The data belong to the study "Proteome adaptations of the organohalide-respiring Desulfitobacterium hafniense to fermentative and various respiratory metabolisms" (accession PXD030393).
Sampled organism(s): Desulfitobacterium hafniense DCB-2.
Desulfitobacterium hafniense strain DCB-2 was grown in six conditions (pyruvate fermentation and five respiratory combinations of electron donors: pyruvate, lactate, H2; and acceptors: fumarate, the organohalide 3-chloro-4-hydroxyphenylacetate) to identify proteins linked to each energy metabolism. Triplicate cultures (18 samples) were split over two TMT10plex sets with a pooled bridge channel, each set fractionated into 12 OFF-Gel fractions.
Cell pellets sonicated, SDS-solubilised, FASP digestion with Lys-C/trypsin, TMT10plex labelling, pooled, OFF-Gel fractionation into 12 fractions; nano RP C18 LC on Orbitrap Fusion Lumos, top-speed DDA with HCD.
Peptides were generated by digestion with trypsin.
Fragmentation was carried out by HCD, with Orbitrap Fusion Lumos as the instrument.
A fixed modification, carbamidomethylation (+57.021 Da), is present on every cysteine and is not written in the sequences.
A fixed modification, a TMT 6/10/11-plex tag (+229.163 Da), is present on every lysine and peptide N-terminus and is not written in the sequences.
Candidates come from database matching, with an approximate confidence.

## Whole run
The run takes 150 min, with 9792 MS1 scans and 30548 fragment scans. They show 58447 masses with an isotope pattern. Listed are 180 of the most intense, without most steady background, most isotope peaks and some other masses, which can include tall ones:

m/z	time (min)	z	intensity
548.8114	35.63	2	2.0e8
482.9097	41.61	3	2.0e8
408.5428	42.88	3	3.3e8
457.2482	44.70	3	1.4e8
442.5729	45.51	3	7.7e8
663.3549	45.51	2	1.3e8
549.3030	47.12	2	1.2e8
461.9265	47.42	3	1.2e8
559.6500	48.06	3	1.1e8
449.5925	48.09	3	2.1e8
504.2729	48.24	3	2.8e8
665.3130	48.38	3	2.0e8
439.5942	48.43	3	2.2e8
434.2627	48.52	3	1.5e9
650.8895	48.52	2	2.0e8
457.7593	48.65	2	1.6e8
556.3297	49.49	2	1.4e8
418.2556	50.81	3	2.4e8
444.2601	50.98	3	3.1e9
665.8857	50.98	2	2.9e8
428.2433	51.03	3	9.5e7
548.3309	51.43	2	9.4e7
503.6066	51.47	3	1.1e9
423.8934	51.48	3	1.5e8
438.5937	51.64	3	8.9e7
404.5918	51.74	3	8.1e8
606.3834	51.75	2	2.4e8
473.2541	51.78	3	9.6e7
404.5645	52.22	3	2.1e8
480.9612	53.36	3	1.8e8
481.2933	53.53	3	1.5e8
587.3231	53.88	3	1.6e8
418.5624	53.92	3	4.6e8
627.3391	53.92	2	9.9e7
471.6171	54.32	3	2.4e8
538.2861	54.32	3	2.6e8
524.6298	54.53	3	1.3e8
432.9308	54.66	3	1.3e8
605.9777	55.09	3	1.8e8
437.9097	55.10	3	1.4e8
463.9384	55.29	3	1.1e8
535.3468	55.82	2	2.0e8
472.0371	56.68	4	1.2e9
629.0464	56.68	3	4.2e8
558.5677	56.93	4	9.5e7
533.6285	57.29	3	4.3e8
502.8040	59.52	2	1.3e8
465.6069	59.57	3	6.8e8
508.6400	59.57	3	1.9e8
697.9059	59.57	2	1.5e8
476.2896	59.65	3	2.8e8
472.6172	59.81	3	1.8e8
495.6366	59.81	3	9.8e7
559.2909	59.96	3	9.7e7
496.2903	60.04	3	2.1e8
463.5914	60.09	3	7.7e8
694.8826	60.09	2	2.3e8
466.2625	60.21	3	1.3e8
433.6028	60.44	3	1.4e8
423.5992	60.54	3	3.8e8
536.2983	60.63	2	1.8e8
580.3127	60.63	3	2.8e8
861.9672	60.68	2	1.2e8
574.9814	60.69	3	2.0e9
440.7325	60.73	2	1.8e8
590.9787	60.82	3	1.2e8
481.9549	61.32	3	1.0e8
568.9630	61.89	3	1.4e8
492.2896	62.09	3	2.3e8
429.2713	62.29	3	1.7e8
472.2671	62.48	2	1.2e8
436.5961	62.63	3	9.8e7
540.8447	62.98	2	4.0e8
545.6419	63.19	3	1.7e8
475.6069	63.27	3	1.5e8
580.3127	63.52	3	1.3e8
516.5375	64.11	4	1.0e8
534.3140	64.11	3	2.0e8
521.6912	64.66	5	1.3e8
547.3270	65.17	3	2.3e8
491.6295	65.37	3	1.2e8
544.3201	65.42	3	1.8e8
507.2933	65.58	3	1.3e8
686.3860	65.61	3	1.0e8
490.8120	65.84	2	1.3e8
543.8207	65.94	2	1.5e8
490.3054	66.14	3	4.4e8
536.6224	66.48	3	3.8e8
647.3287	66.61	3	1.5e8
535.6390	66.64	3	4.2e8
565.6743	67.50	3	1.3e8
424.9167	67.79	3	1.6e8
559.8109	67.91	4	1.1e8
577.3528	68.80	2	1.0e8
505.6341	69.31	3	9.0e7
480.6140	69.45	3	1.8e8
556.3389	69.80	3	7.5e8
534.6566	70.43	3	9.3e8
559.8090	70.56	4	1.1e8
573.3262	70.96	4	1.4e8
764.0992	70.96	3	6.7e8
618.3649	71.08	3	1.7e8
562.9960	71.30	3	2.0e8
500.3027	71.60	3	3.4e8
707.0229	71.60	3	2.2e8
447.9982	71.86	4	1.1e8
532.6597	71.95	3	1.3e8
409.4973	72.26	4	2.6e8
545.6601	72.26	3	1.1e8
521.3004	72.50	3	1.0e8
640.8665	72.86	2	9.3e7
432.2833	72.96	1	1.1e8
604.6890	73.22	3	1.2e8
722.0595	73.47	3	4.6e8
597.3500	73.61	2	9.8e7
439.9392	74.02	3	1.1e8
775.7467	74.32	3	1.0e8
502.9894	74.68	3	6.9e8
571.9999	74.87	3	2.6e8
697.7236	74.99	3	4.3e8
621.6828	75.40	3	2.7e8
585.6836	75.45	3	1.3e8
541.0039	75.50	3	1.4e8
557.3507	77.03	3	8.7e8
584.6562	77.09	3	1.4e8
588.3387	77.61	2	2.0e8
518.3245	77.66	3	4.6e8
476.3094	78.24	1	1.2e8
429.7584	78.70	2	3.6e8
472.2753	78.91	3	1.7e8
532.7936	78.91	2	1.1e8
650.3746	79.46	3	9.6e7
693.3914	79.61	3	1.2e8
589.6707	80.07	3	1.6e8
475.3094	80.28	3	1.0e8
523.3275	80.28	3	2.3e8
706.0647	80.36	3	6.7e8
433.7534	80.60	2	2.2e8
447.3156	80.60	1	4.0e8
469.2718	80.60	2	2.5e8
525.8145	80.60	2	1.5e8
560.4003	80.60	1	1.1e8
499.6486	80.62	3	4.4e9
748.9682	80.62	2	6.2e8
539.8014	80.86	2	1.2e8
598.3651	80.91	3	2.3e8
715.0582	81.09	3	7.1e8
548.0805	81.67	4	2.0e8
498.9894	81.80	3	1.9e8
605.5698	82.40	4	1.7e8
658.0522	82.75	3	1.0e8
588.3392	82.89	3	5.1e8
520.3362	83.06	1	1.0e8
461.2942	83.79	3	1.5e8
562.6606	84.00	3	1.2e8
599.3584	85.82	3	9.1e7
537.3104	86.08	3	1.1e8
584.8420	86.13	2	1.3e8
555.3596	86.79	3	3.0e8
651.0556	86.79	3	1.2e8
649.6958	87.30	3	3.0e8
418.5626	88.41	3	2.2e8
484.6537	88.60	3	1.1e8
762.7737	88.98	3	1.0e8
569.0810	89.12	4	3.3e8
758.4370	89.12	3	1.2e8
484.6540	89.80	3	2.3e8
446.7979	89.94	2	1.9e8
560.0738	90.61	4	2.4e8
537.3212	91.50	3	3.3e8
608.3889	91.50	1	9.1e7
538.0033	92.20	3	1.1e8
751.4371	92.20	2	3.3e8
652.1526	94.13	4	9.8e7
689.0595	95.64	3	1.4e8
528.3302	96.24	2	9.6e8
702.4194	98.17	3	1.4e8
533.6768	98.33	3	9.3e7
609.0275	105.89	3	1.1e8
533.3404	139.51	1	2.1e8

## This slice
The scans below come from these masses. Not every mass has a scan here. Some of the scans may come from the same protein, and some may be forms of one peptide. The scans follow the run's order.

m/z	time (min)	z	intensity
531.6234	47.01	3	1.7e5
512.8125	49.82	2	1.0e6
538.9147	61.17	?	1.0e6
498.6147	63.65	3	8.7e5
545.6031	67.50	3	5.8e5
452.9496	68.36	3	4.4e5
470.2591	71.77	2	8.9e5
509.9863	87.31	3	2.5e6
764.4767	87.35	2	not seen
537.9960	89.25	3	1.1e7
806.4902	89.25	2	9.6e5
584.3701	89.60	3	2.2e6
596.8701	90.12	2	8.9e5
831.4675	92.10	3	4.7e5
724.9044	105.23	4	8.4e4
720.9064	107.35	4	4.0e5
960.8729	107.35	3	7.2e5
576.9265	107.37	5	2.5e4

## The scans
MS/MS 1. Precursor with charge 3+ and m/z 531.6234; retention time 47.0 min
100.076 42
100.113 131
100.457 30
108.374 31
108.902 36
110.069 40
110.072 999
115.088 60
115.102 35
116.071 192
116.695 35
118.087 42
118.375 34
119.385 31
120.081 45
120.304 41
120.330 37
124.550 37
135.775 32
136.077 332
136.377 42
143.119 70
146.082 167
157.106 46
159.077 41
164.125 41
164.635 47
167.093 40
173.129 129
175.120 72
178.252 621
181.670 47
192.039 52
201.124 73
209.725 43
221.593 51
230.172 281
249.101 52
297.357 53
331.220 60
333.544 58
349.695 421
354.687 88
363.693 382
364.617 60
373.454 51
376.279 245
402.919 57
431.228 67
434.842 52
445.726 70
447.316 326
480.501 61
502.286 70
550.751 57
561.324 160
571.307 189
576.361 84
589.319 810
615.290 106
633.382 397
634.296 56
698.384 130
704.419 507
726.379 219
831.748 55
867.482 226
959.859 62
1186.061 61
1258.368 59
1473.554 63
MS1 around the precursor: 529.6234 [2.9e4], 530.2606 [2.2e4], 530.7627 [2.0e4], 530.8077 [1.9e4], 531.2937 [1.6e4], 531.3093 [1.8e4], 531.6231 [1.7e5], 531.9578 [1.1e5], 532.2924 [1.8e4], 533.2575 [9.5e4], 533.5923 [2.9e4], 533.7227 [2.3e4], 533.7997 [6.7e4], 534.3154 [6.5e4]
Call: TNGSHYAGEAK, 0.99
Fragment assignments:
mz,ion
110.072,immonium H
589.319,b4
704.419,y5
633.382,y4
363.693,b5^2
136.077,immonium Y
447.316,y2
230.172,tag ion
376.279,y1
867.482,y6
726.379,b5
571.307,b4-H2O
561.324,a4
698.384,a5
354.687,b5-H2O^2
576.361,y3
502.286,b3
331.220,b1

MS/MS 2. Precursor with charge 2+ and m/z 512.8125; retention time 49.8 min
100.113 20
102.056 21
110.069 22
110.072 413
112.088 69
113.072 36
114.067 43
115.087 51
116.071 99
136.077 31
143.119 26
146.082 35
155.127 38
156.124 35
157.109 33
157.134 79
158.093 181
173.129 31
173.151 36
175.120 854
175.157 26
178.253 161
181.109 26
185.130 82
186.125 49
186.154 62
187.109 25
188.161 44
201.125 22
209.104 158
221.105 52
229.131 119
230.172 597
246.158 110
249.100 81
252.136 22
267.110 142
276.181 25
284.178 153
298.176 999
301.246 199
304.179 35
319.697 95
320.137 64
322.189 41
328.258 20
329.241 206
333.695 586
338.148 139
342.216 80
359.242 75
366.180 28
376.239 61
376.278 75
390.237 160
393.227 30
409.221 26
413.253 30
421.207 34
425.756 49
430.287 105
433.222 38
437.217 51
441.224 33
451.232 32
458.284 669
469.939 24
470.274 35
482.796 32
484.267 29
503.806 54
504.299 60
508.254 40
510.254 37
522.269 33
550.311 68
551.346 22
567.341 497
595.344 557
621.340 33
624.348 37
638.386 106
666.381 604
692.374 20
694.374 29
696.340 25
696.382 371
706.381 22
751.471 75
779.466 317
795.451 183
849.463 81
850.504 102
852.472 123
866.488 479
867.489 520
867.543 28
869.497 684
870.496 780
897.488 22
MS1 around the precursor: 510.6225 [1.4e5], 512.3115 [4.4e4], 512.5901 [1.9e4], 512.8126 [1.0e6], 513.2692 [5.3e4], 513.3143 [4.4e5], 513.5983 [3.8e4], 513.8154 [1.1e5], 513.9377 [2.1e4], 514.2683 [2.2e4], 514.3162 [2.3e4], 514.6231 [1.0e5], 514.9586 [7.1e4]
Call: VEHALAR, 0.99
Fragment assignments:
mz,ion
175.120,y1
458.284,b2
666.381,b4
230.172,tag ion
333.695,b4^2
595.344,b3
567.341,y5
110.072,immonium H
696.382,y6
779.466,b5
329.241,b1
301.246,a1
158.093,y1-NH3
390.237,b5^2
209.104,int(HA)
267.110,int(EH)
338.148,int(EHA)
229.131,y2-NH3
246.158,y2
638.386,a4
430.287,a2
850.504,b6
185.130,int(AL)
249.100,int(EH-H2O)
342.216,y3-NH3
157.134,int(AL-CO)
359.242,y3
751.471,a5
112.088,immonium R-NH3
550.311,y5-NH3
320.137,int(EHA-H2O)
504.299,parent-NH3^2
503.806,parent-H2O^2
425.756,b6^2
322.189,int(HAL)
157.109,y1-H2O
451.232,int(EHAL)
413.253,y4-NH3
393.227,int(HALA)
181.109,int(HA-CO)
102.056,immonium E

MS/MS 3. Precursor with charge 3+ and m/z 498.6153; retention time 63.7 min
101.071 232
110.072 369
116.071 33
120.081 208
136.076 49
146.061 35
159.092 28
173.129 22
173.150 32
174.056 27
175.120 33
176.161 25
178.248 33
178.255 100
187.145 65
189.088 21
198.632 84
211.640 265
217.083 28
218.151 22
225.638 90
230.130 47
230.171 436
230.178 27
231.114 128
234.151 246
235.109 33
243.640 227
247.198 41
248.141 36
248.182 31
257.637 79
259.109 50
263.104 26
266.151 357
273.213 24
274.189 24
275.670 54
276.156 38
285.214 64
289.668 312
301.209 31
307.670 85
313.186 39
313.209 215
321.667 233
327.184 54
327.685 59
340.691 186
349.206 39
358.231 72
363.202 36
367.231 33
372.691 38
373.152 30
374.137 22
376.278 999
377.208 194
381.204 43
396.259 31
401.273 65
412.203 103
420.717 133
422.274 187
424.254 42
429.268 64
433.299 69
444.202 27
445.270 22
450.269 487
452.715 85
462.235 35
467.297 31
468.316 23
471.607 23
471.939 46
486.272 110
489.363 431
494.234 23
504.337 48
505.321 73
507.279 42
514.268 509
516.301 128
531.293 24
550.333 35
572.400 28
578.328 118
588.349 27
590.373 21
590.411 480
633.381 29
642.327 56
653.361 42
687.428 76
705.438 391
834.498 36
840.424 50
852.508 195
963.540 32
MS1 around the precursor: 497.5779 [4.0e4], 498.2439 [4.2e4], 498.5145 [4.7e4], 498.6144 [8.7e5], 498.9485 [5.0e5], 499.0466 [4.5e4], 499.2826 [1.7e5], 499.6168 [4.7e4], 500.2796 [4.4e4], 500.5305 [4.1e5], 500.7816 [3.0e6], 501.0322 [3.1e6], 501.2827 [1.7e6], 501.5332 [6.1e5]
Call: M(ox)HQFDTIK, 0.99
Fragment assignments:
mz,ion
376.278,y1
514.268,b2
450.269,b2-CH4SO
590.411,y3
230.171,tag ion
489.363,y2
705.438,y4
110.072,immonium H
321.667,b3^2
101.071,immonium Q
120.081,immonium F
852.508,y5
377.208,b1
578.328,b3-CH4SO
486.272,a2
452.715,b5^2
257.637,b2^2
687.428,y4-H2O
642.327,b3
840.424,b5-CH4SO
834.498,y5-H2O
235.109,int(FD-CO)
963.540,y6-NH3
217.083,int(DT)
572.400,y3-H2O
444.202,b5-NH3^2
263.104,int(FD)
494.234,b6-H2O^2
189.088,int(DT-CO)

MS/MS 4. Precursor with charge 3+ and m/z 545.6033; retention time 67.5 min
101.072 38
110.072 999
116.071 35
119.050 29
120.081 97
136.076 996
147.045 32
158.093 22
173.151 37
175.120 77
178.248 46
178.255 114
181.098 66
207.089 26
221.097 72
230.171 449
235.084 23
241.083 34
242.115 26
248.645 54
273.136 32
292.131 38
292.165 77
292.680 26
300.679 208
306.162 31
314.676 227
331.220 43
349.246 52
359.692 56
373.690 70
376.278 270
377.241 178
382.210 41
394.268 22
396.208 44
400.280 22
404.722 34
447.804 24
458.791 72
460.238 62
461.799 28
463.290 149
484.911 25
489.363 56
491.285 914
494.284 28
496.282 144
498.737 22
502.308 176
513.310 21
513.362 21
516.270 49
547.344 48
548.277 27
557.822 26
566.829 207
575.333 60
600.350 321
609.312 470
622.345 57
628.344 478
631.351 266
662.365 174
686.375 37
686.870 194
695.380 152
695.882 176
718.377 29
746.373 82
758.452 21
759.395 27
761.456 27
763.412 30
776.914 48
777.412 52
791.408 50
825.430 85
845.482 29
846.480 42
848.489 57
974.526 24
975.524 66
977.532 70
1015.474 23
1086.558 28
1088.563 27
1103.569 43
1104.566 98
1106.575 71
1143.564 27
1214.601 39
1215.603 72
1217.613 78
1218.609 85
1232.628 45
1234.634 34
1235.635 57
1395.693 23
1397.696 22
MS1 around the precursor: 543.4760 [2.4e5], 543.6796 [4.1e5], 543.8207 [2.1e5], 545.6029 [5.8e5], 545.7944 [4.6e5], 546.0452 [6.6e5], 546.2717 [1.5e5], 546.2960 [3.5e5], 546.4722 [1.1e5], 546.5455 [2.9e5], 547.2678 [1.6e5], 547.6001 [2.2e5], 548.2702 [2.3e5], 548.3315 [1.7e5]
Call: TYDHYSM(ox)AFVR, 0.95
Fragment assignments:
mz,ion
110.072,immonium H
136.076,immonium Y
609.312,b3
230.171,tag ion
662.365,y6-CH4SO
120.081,immonium F
825.430,y7-CH4SO
746.373,b4
175.120,y1
373.690,b4^2
575.333,y5-CH4SO
331.220,b1
718.377,a4
494.284,b2
498.737,b6^2
158.093,y1-NH3

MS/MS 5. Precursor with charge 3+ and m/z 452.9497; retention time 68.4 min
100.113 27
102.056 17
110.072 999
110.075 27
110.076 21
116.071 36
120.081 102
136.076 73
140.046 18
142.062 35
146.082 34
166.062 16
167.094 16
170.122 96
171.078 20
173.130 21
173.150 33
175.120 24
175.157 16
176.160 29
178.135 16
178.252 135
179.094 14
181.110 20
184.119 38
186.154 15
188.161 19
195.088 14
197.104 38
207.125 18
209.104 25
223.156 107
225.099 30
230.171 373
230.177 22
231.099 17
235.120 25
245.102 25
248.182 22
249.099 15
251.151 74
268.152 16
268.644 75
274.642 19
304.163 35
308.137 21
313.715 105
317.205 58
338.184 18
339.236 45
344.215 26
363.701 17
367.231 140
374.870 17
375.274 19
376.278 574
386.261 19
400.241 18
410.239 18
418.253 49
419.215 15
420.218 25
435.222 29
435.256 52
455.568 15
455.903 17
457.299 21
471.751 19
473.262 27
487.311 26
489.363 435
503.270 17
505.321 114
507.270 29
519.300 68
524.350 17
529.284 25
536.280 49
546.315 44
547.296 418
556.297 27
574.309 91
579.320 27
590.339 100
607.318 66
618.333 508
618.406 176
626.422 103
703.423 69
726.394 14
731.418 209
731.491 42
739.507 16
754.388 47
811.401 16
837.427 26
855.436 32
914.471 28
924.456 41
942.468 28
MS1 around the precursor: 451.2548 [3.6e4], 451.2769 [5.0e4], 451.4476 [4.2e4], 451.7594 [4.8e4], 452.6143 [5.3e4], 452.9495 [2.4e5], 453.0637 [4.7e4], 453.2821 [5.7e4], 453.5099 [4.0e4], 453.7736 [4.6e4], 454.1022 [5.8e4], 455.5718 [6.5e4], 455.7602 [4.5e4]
Call: STEALHLK, 0.99
Fragment assignments:
mz,ion
110.072,immonium H
376.278,y1
618.333,b4
489.363,y2
547.296,b3
230.171,tag ion
731.418,b5
223.156,int(LH-CO)
313.715,y3^2
626.422,y3
590.339,a4
251.151,int(LH)
703.423,a5
519.300,a3
317.205,b1
418.253,b2
529.284,b3-H2O
400.241,b2-H2O
102.056,immonium E
231.099,int(TE)
739.507,y4

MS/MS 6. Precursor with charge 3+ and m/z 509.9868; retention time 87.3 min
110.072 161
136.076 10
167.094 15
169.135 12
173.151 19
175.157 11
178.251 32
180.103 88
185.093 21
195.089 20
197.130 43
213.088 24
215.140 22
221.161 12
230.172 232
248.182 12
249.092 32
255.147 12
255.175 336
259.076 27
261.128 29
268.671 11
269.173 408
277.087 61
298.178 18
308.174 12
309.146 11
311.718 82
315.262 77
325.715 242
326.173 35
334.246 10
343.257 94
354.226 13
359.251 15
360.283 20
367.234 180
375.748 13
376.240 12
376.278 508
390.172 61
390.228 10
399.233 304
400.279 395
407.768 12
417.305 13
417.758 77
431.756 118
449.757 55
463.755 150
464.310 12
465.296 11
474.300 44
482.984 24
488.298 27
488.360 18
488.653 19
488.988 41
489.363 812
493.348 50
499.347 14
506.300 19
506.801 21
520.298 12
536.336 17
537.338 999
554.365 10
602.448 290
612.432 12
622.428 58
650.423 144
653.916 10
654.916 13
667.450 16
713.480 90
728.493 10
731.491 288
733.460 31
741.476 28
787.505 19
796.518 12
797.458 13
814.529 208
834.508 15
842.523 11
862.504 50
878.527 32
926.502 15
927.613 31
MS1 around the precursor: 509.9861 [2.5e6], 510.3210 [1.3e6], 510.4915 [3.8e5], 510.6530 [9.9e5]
Call: IGHLM(ox)EILK, 0.99
Fragment assignments:
mz,ion
537.338,b3
489.363,y2
376.278,y1
269.173,b3^2
400.279,b2
399.233,b5^2
602.448,y3
731.491,y4
325.715,b4^2
230.172,tag ion
814.529,y5-CH4SO
110.072,immonium H
463.755,b6^2
650.423,b4
343.257,b1
713.480,y4-H2O
315.262,a1
390.172,int(LM(ox)E)
277.087,int(M(ox)E)
622.428,a4
862.504,b6-CH4SO
249.092,int(M(ox)E-CO)
878.527,y5
927.613,y6-CH4SO
733.460,b5-CH4SO
261.128,int(LM(ox))
259.076,int(M(ox)E-H2O)
195.089,int(GH)
488.653,parent-CH4SO^3
359.251,y1-NH3
926.502,b6
167.094,int(GH-CO)
797.458,b5
520.298,b7^2
308.174,int(GHL)
390.228,b5-H2O^2

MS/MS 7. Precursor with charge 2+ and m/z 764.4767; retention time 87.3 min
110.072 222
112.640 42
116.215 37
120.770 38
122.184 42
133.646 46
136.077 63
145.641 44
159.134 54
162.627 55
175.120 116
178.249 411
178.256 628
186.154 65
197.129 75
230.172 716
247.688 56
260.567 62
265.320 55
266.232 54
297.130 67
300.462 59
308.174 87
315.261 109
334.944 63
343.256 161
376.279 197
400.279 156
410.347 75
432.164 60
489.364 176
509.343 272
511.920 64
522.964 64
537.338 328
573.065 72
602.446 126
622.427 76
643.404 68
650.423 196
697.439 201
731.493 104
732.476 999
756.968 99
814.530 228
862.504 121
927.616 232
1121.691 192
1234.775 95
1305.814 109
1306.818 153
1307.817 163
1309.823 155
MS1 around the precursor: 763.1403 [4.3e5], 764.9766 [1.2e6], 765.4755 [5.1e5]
The same neutral mass as scan 6, in a different charge state and at about the same time. The peaks in common include scan 6's b1, b2, b3, b4, y1, y2, y3 and y4.
Call: IGHLM(ox)EILK, 0.99
Fragment assignments:
mz,ion
732.476,parent-CH4SO^2
230.172,tag ion
537.338,b3
509.343,a3
927.616,y6-CH4SO
814.530,y5-CH4SO
110.072,immonium H
376.279,y1
650.423,b4
1121.691,y8-CH4SO
489.364,y2
343.256,b1
400.279,b2
602.446,y3
862.504,b6-CH4SO
315.261,a1
731.493,y4
308.174,int(GHL)
622.427,a4

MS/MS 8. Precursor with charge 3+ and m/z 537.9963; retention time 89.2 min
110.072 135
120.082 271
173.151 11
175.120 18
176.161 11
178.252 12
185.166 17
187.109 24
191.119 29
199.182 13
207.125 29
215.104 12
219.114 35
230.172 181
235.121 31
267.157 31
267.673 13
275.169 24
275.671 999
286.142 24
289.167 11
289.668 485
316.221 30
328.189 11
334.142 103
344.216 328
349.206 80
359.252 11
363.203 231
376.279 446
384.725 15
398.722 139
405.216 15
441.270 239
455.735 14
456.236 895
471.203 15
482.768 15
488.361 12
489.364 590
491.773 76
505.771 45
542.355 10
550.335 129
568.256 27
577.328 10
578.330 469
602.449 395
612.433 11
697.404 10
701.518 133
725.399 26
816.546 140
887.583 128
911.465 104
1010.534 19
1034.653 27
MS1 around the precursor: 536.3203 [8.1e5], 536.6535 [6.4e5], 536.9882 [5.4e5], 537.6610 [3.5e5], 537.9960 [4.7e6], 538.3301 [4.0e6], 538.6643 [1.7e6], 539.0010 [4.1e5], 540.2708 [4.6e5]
Call: NPHFADVLLK, 0.99
Fragment assignments:
mz,ion
456.236,b6^2
489.364,y2
289.668,b3^2
578.330,b3
376.279,y1
602.449,y3
344.216,b1
120.082,immonium F
441.270,b2
363.203,b4^2
230.172,tag ion
816.546,y5
398.722,b5^2
110.072,immonium H
701.518,y4
550.335,a3
887.583,y6
911.465,b6
334.142,int(FAD)
505.771,b7^2
219.114,int(FA)
235.121,int(PH)
316.221,a1
207.125,int(PH-CO)
191.119,int(FA-CO)
568.256,int(PHFAD)
1034.653,y7
725.399,b4
187.109,int(DV-CO)
286.142,int(ADV)
1010.534,b7
471.203,int(HFAD)
215.104,int(DV)
359.252,y1-NH3
328.189,int(DVL)
697.404,a4

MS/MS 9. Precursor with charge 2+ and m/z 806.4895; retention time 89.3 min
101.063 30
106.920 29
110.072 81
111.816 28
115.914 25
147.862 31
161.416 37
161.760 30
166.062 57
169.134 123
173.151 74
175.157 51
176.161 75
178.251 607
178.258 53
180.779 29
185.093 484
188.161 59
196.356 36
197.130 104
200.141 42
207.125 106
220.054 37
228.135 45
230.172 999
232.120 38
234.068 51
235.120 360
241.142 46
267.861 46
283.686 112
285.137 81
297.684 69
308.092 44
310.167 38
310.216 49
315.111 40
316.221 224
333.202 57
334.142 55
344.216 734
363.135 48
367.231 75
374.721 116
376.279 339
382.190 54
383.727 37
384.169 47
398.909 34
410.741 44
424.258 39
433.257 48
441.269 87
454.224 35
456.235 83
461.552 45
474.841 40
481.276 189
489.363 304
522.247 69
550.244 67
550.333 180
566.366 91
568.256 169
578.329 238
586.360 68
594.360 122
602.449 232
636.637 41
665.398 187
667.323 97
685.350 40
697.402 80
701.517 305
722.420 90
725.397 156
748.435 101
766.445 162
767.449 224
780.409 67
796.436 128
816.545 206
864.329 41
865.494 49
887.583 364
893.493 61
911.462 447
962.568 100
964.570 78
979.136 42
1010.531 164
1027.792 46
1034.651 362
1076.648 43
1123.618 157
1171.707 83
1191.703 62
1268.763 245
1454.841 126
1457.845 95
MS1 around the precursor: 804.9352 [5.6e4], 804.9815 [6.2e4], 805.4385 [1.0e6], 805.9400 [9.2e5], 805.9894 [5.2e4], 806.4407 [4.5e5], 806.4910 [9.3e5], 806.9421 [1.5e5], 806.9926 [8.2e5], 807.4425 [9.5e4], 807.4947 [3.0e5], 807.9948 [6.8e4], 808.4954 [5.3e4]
Same neutral mass as scan 8, at another charge and at about the same time. Recurring here: scan 8's b7, y1, y2, y3, y4, y5, y6 and y7.
Call: NPHFADVLLK, 0.99
Fragment assignments:
mz,ion
230.172,tag ion
344.216,b1
911.462,b6
887.583,y6
1034.651,y7
235.120,int(PH)
376.279,y1
701.517,y4
489.363,y2
1268.763,y9
578.329,b3
602.449,y3
316.221,a1
816.545,y5
550.333,a3
568.256,int(PHFAD)
1010.531,b7
1123.618,b8
725.397,b4
796.436,b5
207.125,int(PH-CO)
667.323,int(PHFADV)
441.269,b2
456.235,b6^2
1171.707,y8
110.072,immonium H
285.137,int(HF)
697.402,a4
586.360,y8^2
334.142,int(FAD)
382.190,int(PHF)

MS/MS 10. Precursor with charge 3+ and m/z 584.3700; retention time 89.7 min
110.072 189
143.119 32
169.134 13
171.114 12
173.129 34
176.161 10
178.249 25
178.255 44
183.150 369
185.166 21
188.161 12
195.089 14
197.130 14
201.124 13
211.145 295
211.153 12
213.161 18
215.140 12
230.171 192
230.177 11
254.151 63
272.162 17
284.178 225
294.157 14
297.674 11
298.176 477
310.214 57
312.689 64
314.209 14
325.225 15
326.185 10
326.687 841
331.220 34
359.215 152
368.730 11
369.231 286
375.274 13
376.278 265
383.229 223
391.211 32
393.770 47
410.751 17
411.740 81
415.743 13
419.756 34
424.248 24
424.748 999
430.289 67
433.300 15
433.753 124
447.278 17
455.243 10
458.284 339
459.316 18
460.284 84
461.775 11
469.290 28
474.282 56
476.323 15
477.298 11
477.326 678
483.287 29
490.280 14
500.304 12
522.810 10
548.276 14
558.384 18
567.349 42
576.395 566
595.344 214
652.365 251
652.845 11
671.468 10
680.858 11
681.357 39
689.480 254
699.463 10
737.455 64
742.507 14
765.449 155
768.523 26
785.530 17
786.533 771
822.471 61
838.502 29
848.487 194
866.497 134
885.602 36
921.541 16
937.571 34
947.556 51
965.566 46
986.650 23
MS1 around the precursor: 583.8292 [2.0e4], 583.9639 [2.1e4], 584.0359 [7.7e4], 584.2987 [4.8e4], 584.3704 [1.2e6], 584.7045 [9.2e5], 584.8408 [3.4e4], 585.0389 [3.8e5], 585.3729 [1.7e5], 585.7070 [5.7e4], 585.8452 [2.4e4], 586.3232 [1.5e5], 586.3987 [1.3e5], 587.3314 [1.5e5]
Call: Q(deam)VHGLTVPLVTK, 0.99
Fragment assignments:
mz,ion
424.748,b6-H2O^2
326.687,b4^2
786.533,y5
477.326,y2
576.395,y3
298.176,b3^2
183.150,int(PL-CO)
458.284,b2
211.145,int(PL)
376.278,y1
689.480,y4
652.365,b4
383.229,b5^2
595.344,b3
848.487,b6-H2O
230.171,tag ion
110.072,immonium H
765.449,b5
359.215,b1
866.497,b6
433.753,b6^2
430.289,a2
737.455,a5
254.151,int(GLT-H2O)
310.214,int(VPL)
474.282,b7-H2O^2
947.556,b7-H2O
393.770,y5^2
965.566,b7
567.349,a3
885.602,y6
937.571,a7
173.129,int(TV-CO)
331.220,a1
143.119,int(GL-CO)
838.502,a6
483.287,b7^2
768.523,y5-H2O
986.650,y7
185.166,int(LV-CO)
459.316,y2-H2O
558.384,y3-H2O
213.161,int(LV)
272.162,int(GLT)
294.157,int(VHG)
314.209,int(LTV)
195.089,int(HG)
197.130,int(VP)
201.124,int(TV)
169.134,int(VP-CO)
215.140,int(LT)
171.114,int(GL)
522.810,b8-H2O^2
671.468,y4-H2O

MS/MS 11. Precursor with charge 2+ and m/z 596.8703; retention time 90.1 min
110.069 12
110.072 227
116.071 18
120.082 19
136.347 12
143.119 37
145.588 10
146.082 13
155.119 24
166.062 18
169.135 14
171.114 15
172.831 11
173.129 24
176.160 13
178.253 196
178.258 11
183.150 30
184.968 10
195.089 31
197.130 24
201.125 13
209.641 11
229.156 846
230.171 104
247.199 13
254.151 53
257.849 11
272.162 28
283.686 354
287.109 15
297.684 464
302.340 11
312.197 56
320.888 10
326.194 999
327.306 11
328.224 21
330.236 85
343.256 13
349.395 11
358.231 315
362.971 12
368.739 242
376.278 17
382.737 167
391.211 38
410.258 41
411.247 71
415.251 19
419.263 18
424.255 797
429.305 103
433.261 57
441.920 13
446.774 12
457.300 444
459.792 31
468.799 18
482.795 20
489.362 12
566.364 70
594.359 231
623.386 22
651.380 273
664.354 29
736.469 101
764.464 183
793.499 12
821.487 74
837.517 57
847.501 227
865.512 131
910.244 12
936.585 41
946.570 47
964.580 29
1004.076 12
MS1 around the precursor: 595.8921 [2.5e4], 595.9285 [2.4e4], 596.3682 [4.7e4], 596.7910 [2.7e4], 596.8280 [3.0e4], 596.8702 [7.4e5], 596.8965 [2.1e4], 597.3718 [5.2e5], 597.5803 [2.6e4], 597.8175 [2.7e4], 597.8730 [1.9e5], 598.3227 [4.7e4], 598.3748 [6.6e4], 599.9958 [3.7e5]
Call: QVHGLTVPL, 0.99
Fragment assignments:
mz,ion
326.194,b4^2
229.156,y2
424.255,b6-H2O^2
457.300,b2
358.231,b1
651.380,b4
594.359,b3
110.072,immonium H
847.501,b6-H2O
764.464,b5
382.737,b5^2
865.512,b6
230.171,tag ion
429.305,a2
736.469,a5
330.236,a1
566.364,a3
837.517,a6
433.261,b6^2
254.151,int(GLT-H2O)
946.570,b7-H2O
936.585,a7
143.119,int(GL-CO)
195.089,int(HG)
964.580,b7
272.162,int(GLT)
197.130,int(VP)
173.129,int(TV-CO)
623.386,a4
328.224,y3
482.795,b7^2
171.114,int(GL)
169.135,int(VP-CO)
201.125,int(TV)

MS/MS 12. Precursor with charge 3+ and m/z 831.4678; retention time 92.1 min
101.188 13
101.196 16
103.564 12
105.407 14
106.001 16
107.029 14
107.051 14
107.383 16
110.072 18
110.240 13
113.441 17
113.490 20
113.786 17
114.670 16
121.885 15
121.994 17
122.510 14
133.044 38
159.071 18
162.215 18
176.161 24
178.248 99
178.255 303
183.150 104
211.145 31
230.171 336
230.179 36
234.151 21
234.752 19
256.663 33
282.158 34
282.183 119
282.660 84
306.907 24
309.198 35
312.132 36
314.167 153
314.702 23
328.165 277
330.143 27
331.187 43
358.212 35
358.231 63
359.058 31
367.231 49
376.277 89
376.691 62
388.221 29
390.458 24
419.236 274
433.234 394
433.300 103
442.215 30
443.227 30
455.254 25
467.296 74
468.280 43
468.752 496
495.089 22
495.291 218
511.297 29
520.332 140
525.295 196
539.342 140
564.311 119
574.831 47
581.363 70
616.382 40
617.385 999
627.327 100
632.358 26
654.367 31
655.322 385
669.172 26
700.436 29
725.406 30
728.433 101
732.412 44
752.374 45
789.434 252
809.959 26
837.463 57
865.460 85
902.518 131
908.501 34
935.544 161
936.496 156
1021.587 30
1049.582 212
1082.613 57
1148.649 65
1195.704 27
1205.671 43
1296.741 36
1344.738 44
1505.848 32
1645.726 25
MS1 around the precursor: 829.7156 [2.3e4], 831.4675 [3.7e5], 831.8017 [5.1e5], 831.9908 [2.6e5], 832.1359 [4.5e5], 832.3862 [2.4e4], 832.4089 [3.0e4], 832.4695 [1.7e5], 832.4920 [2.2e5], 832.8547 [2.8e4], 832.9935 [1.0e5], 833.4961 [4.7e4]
Call: AGHCPIALVGGGTGLIGDPSGK, 0.99
Fragment assignments:
mz,ion
617.385,y4
468.752,b7^2
433.234,b6^2
655.322,b4
230.171,tag ion
328.165,b4^2
789.434,y6
495.291,b3
1049.582,b8
525.295,b8^2
936.496,b7
520.332,y3
902.518,y7
282.183,int(PIA)
183.150,int(PI-CO)
433.300,y2
627.327,a4
376.277,y1
865.460,b6
467.296,a3
1148.649,b9
358.231,b2
376.691,b5^2
837.463,a6
574.831,b9^2
752.374,b5
1344.738,y13
732.412,y5
1205.671,b10
133.044,immonium C(cam)
309.198,y4^2
908.501,a7
211.145,int(PI)
442.215,int(CPIA)
1021.587,a8
110.072,immonium H

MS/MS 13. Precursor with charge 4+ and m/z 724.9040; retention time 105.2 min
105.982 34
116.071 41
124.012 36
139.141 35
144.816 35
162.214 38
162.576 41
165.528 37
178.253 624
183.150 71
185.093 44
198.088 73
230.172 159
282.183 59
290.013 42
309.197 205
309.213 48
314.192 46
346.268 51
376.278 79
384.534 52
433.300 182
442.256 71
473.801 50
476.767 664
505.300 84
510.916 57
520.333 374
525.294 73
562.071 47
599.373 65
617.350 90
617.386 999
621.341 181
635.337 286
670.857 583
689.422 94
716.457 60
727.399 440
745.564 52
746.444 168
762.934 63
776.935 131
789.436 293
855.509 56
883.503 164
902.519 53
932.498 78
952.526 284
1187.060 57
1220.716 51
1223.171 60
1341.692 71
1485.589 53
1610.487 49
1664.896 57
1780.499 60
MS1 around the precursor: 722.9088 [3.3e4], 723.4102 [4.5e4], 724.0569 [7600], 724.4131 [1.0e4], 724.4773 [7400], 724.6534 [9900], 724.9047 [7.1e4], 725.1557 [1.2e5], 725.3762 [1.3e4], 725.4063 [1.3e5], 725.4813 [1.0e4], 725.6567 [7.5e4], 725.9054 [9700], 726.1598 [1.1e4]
Against scan 12, the neutral mass is about 404.21 Da heavier. Shared peaks include scan 12's y1, y2, y3, y4, y4^2, y6 and y7. Shifted by that mass, divided by the ion's charge: that scan's b6^2 to 635.337 (b9^2 here), b7^2 to 670.857 (b10^2 here), b8^2 to 727.399 (b11^2 here), b9^2 to 776.935 (b12^2 here).
Call: FQLAGHCP(ox)IALVGGGTGLIGDPSGK, 0.75
Fragment assignments:
mz,ion
617.386,y4
670.857,b10^2
727.399,b11^2
520.333,y3
789.436,y6
635.337,b9^2
309.197,y4^2
433.300,y2
746.444,b5
883.503,b6
230.172,tag ion
776.935,b12^2
689.422,b4
505.300,b2
376.278,y1
932.498,b17-H2O^2
442.256,b6^2
599.373,y4-H2O
855.509,a6
902.519,y7
185.093,int(PS)

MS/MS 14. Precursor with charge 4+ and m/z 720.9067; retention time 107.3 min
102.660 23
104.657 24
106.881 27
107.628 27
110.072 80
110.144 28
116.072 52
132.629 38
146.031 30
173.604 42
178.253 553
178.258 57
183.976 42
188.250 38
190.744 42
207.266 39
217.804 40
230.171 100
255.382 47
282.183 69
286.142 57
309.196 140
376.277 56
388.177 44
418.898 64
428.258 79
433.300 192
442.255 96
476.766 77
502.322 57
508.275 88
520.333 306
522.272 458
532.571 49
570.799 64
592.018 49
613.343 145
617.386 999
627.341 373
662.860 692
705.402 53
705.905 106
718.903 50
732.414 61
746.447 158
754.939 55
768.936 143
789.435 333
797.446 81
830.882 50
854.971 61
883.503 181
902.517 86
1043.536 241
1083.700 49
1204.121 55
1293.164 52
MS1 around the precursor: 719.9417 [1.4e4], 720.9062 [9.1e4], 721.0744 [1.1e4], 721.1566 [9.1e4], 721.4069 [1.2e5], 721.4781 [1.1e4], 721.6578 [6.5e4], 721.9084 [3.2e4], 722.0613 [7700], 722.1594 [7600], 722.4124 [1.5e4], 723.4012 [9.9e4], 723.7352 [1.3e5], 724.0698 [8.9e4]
Compared with scan 12, this peptide measures about 388.22 Da heavier. Shared peaks include scan 12's y1, y2, y3, y4, y4^2, y5, y6 and y7. Moved by the same mass, divided by the ion's charge: scan 12's b2 to 746.447 (b5 here), b3 to 883.503 (b6 here), b4 to 1043.536 (b7 here), b4^2 to 522.272 (b7^2 here), b5^2 to 570.799 (b8^2 here).
Call: FQLAGHCPIALVGGGTGLIGDPSGK, 0.99
Fragment assignments:
mz,ion
617.386,y4
662.860,b10^2
522.272,b7^2
627.341,b9^2
789.435,y6
520.333,y3
1043.536,b7
433.300,y2
883.503,b6
746.447,b5
768.936,b12^2
309.196,y4^2
230.171,tag ion
442.255,b6^2
902.517,y7
797.446,b13^2
110.072,immonium H
282.183,int(PIA)
570.799,b8^2
732.414,y5
286.142,int(IGD)
502.322,y3-H2O
376.277,y1

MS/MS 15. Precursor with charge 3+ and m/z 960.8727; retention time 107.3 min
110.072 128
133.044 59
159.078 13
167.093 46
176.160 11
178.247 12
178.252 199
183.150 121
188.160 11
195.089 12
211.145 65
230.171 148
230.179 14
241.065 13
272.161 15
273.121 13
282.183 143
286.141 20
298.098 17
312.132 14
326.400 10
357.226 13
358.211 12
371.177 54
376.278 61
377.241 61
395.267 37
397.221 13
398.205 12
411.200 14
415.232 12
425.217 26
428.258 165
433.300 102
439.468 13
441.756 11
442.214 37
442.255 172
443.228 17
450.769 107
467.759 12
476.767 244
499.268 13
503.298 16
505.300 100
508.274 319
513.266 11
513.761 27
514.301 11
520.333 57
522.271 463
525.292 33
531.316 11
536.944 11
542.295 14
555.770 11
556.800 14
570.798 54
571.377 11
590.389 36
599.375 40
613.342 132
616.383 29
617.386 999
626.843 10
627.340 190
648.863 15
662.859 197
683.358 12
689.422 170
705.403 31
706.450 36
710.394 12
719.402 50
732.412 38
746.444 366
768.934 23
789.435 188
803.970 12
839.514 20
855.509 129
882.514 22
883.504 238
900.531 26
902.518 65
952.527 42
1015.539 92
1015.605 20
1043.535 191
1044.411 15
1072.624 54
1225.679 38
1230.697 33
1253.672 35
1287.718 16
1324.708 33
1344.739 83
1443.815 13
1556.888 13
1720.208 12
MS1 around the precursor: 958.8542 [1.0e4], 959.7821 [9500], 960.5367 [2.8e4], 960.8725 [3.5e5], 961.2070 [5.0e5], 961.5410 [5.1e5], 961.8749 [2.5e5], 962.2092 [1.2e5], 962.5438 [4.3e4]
Same neutral mass as scan 14, at another charge and at about the same time. Recurring here: that scan's b12^2, y1, y2, y3, y4, y5, y6 and y7.
Call: FQLAGHCPIALVGGGTGLIGDPSGK, 0.99
Fragment assignments:
mz,ion
617.386,y4
522.271,b7^2
746.444,b5
883.504,b6
662.859,b10^2
1043.535,b7
627.340,b9^2
789.435,y6
442.255,b6^2
689.422,b4
230.171,tag ion
282.183,int(PIA)
855.509,a6
110.072,immonium H
183.150,int(PI-CO)
433.300,y2
505.300,b2
1015.539,a7
1344.739,y13
902.518,y7
211.145,int(PI)
376.278,y1
377.241,b1
133.044,immonium C(cam)
520.333,y3
371.177,int(CPI)
570.798,b8^2
1072.624,y9
719.402,b11^2
167.093,int(GH-CO)
599.375,y4-H2O
732.412,y5
1225.679,a9
395.267,int(PIAL)
442.214,int(CPIA)
590.389,a3
1253.672,b9
1230.697,y11
1324.708,b10
513.761,b7-NH3^2
768.934,b12^2
1015.605,y8
286.141,int(IGD)
298.098,int(HC)
1287.718,y12
272.161,int(TGL)
1556.888,y15
273.121,int(GGGT)
159.078,int(GT)
1443.815,y14
710.394,b11-H2O^2
195.089,int(GH)
513.266,b7-H2O^2

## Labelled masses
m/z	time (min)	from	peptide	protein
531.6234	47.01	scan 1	TNGSHYAGEAK	Peptidase dimerisation domain protein (B8FYR1)
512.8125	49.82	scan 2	VEHALAR	ABC transporter ATP-binding protein (B8FVC2)
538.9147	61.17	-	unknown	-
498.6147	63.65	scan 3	M(ox)HQFDTIK	Peptidase dimerisation domain protein (B8FYR1)
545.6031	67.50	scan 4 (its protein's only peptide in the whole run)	TYDHYSM(ox)AFVR	HTH cro/C1-type domain-containing protein (B8FS08) (rests on one peptide)
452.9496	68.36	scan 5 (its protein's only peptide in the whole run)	STEALHLK	Transcriptional regulator, CdaR (B8FTE4) (rests on one peptide)
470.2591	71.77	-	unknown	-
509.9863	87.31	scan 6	IGHLM(ox)EILK	ABC transporter ATP-binding protein (B8FVC2)
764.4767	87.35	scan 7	IGHLM(ox)EILK	ABC transporter ATP-binding protein (B8FVC2)
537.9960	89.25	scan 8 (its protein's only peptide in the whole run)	NPHFADVLLK	gatD (rests on one peptide)
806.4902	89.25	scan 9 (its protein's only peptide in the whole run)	NPHFADVLLK	gatD (rests on one peptide)
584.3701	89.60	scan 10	Q(deam)VHGLTVPLVTK	tyrS
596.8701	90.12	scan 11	QVHGLTVPL	tyrS
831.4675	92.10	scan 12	AGHCPIALVGGGTGLIGDPSGK	tyrS
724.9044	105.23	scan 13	FQLAGHCP(ox)IALVGGGTGLIGDPSGK (uncertain)	tyrS, if the peptide is right
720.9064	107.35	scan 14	FQLAGHCPIALVGGGTGLIGDPSGK	tyrS
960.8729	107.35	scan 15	FQLAGHCPIALVGGGTGLIGDPSGK	tyrS
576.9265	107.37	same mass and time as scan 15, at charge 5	FQLAGHCPIALVGGGTGLIGDPSGK	tyrS

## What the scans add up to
- Scans 1 and 3: 2 peptides of Peptidase dimerisation domain protein (Dhaf_2961, B8FYR1). These scans cover residues 40-47 and 342-352 of its 395 residues.
- Scans 2, 6 and 7: 2 peptides of ABC transporter ATP-binding protein (Dhaf_2604, B8FVC2). These scans cover residues 127-133 and 251-259 of its 288 residues.
- Scans 10, 11, 12, 14 and 15: 4 peptides of Tyrosine--tRNA ligase (tyrS, B8G0N6). These scans cover residues 57-81 and 215-226 of its 420 residues. Scan 13 may belong here too.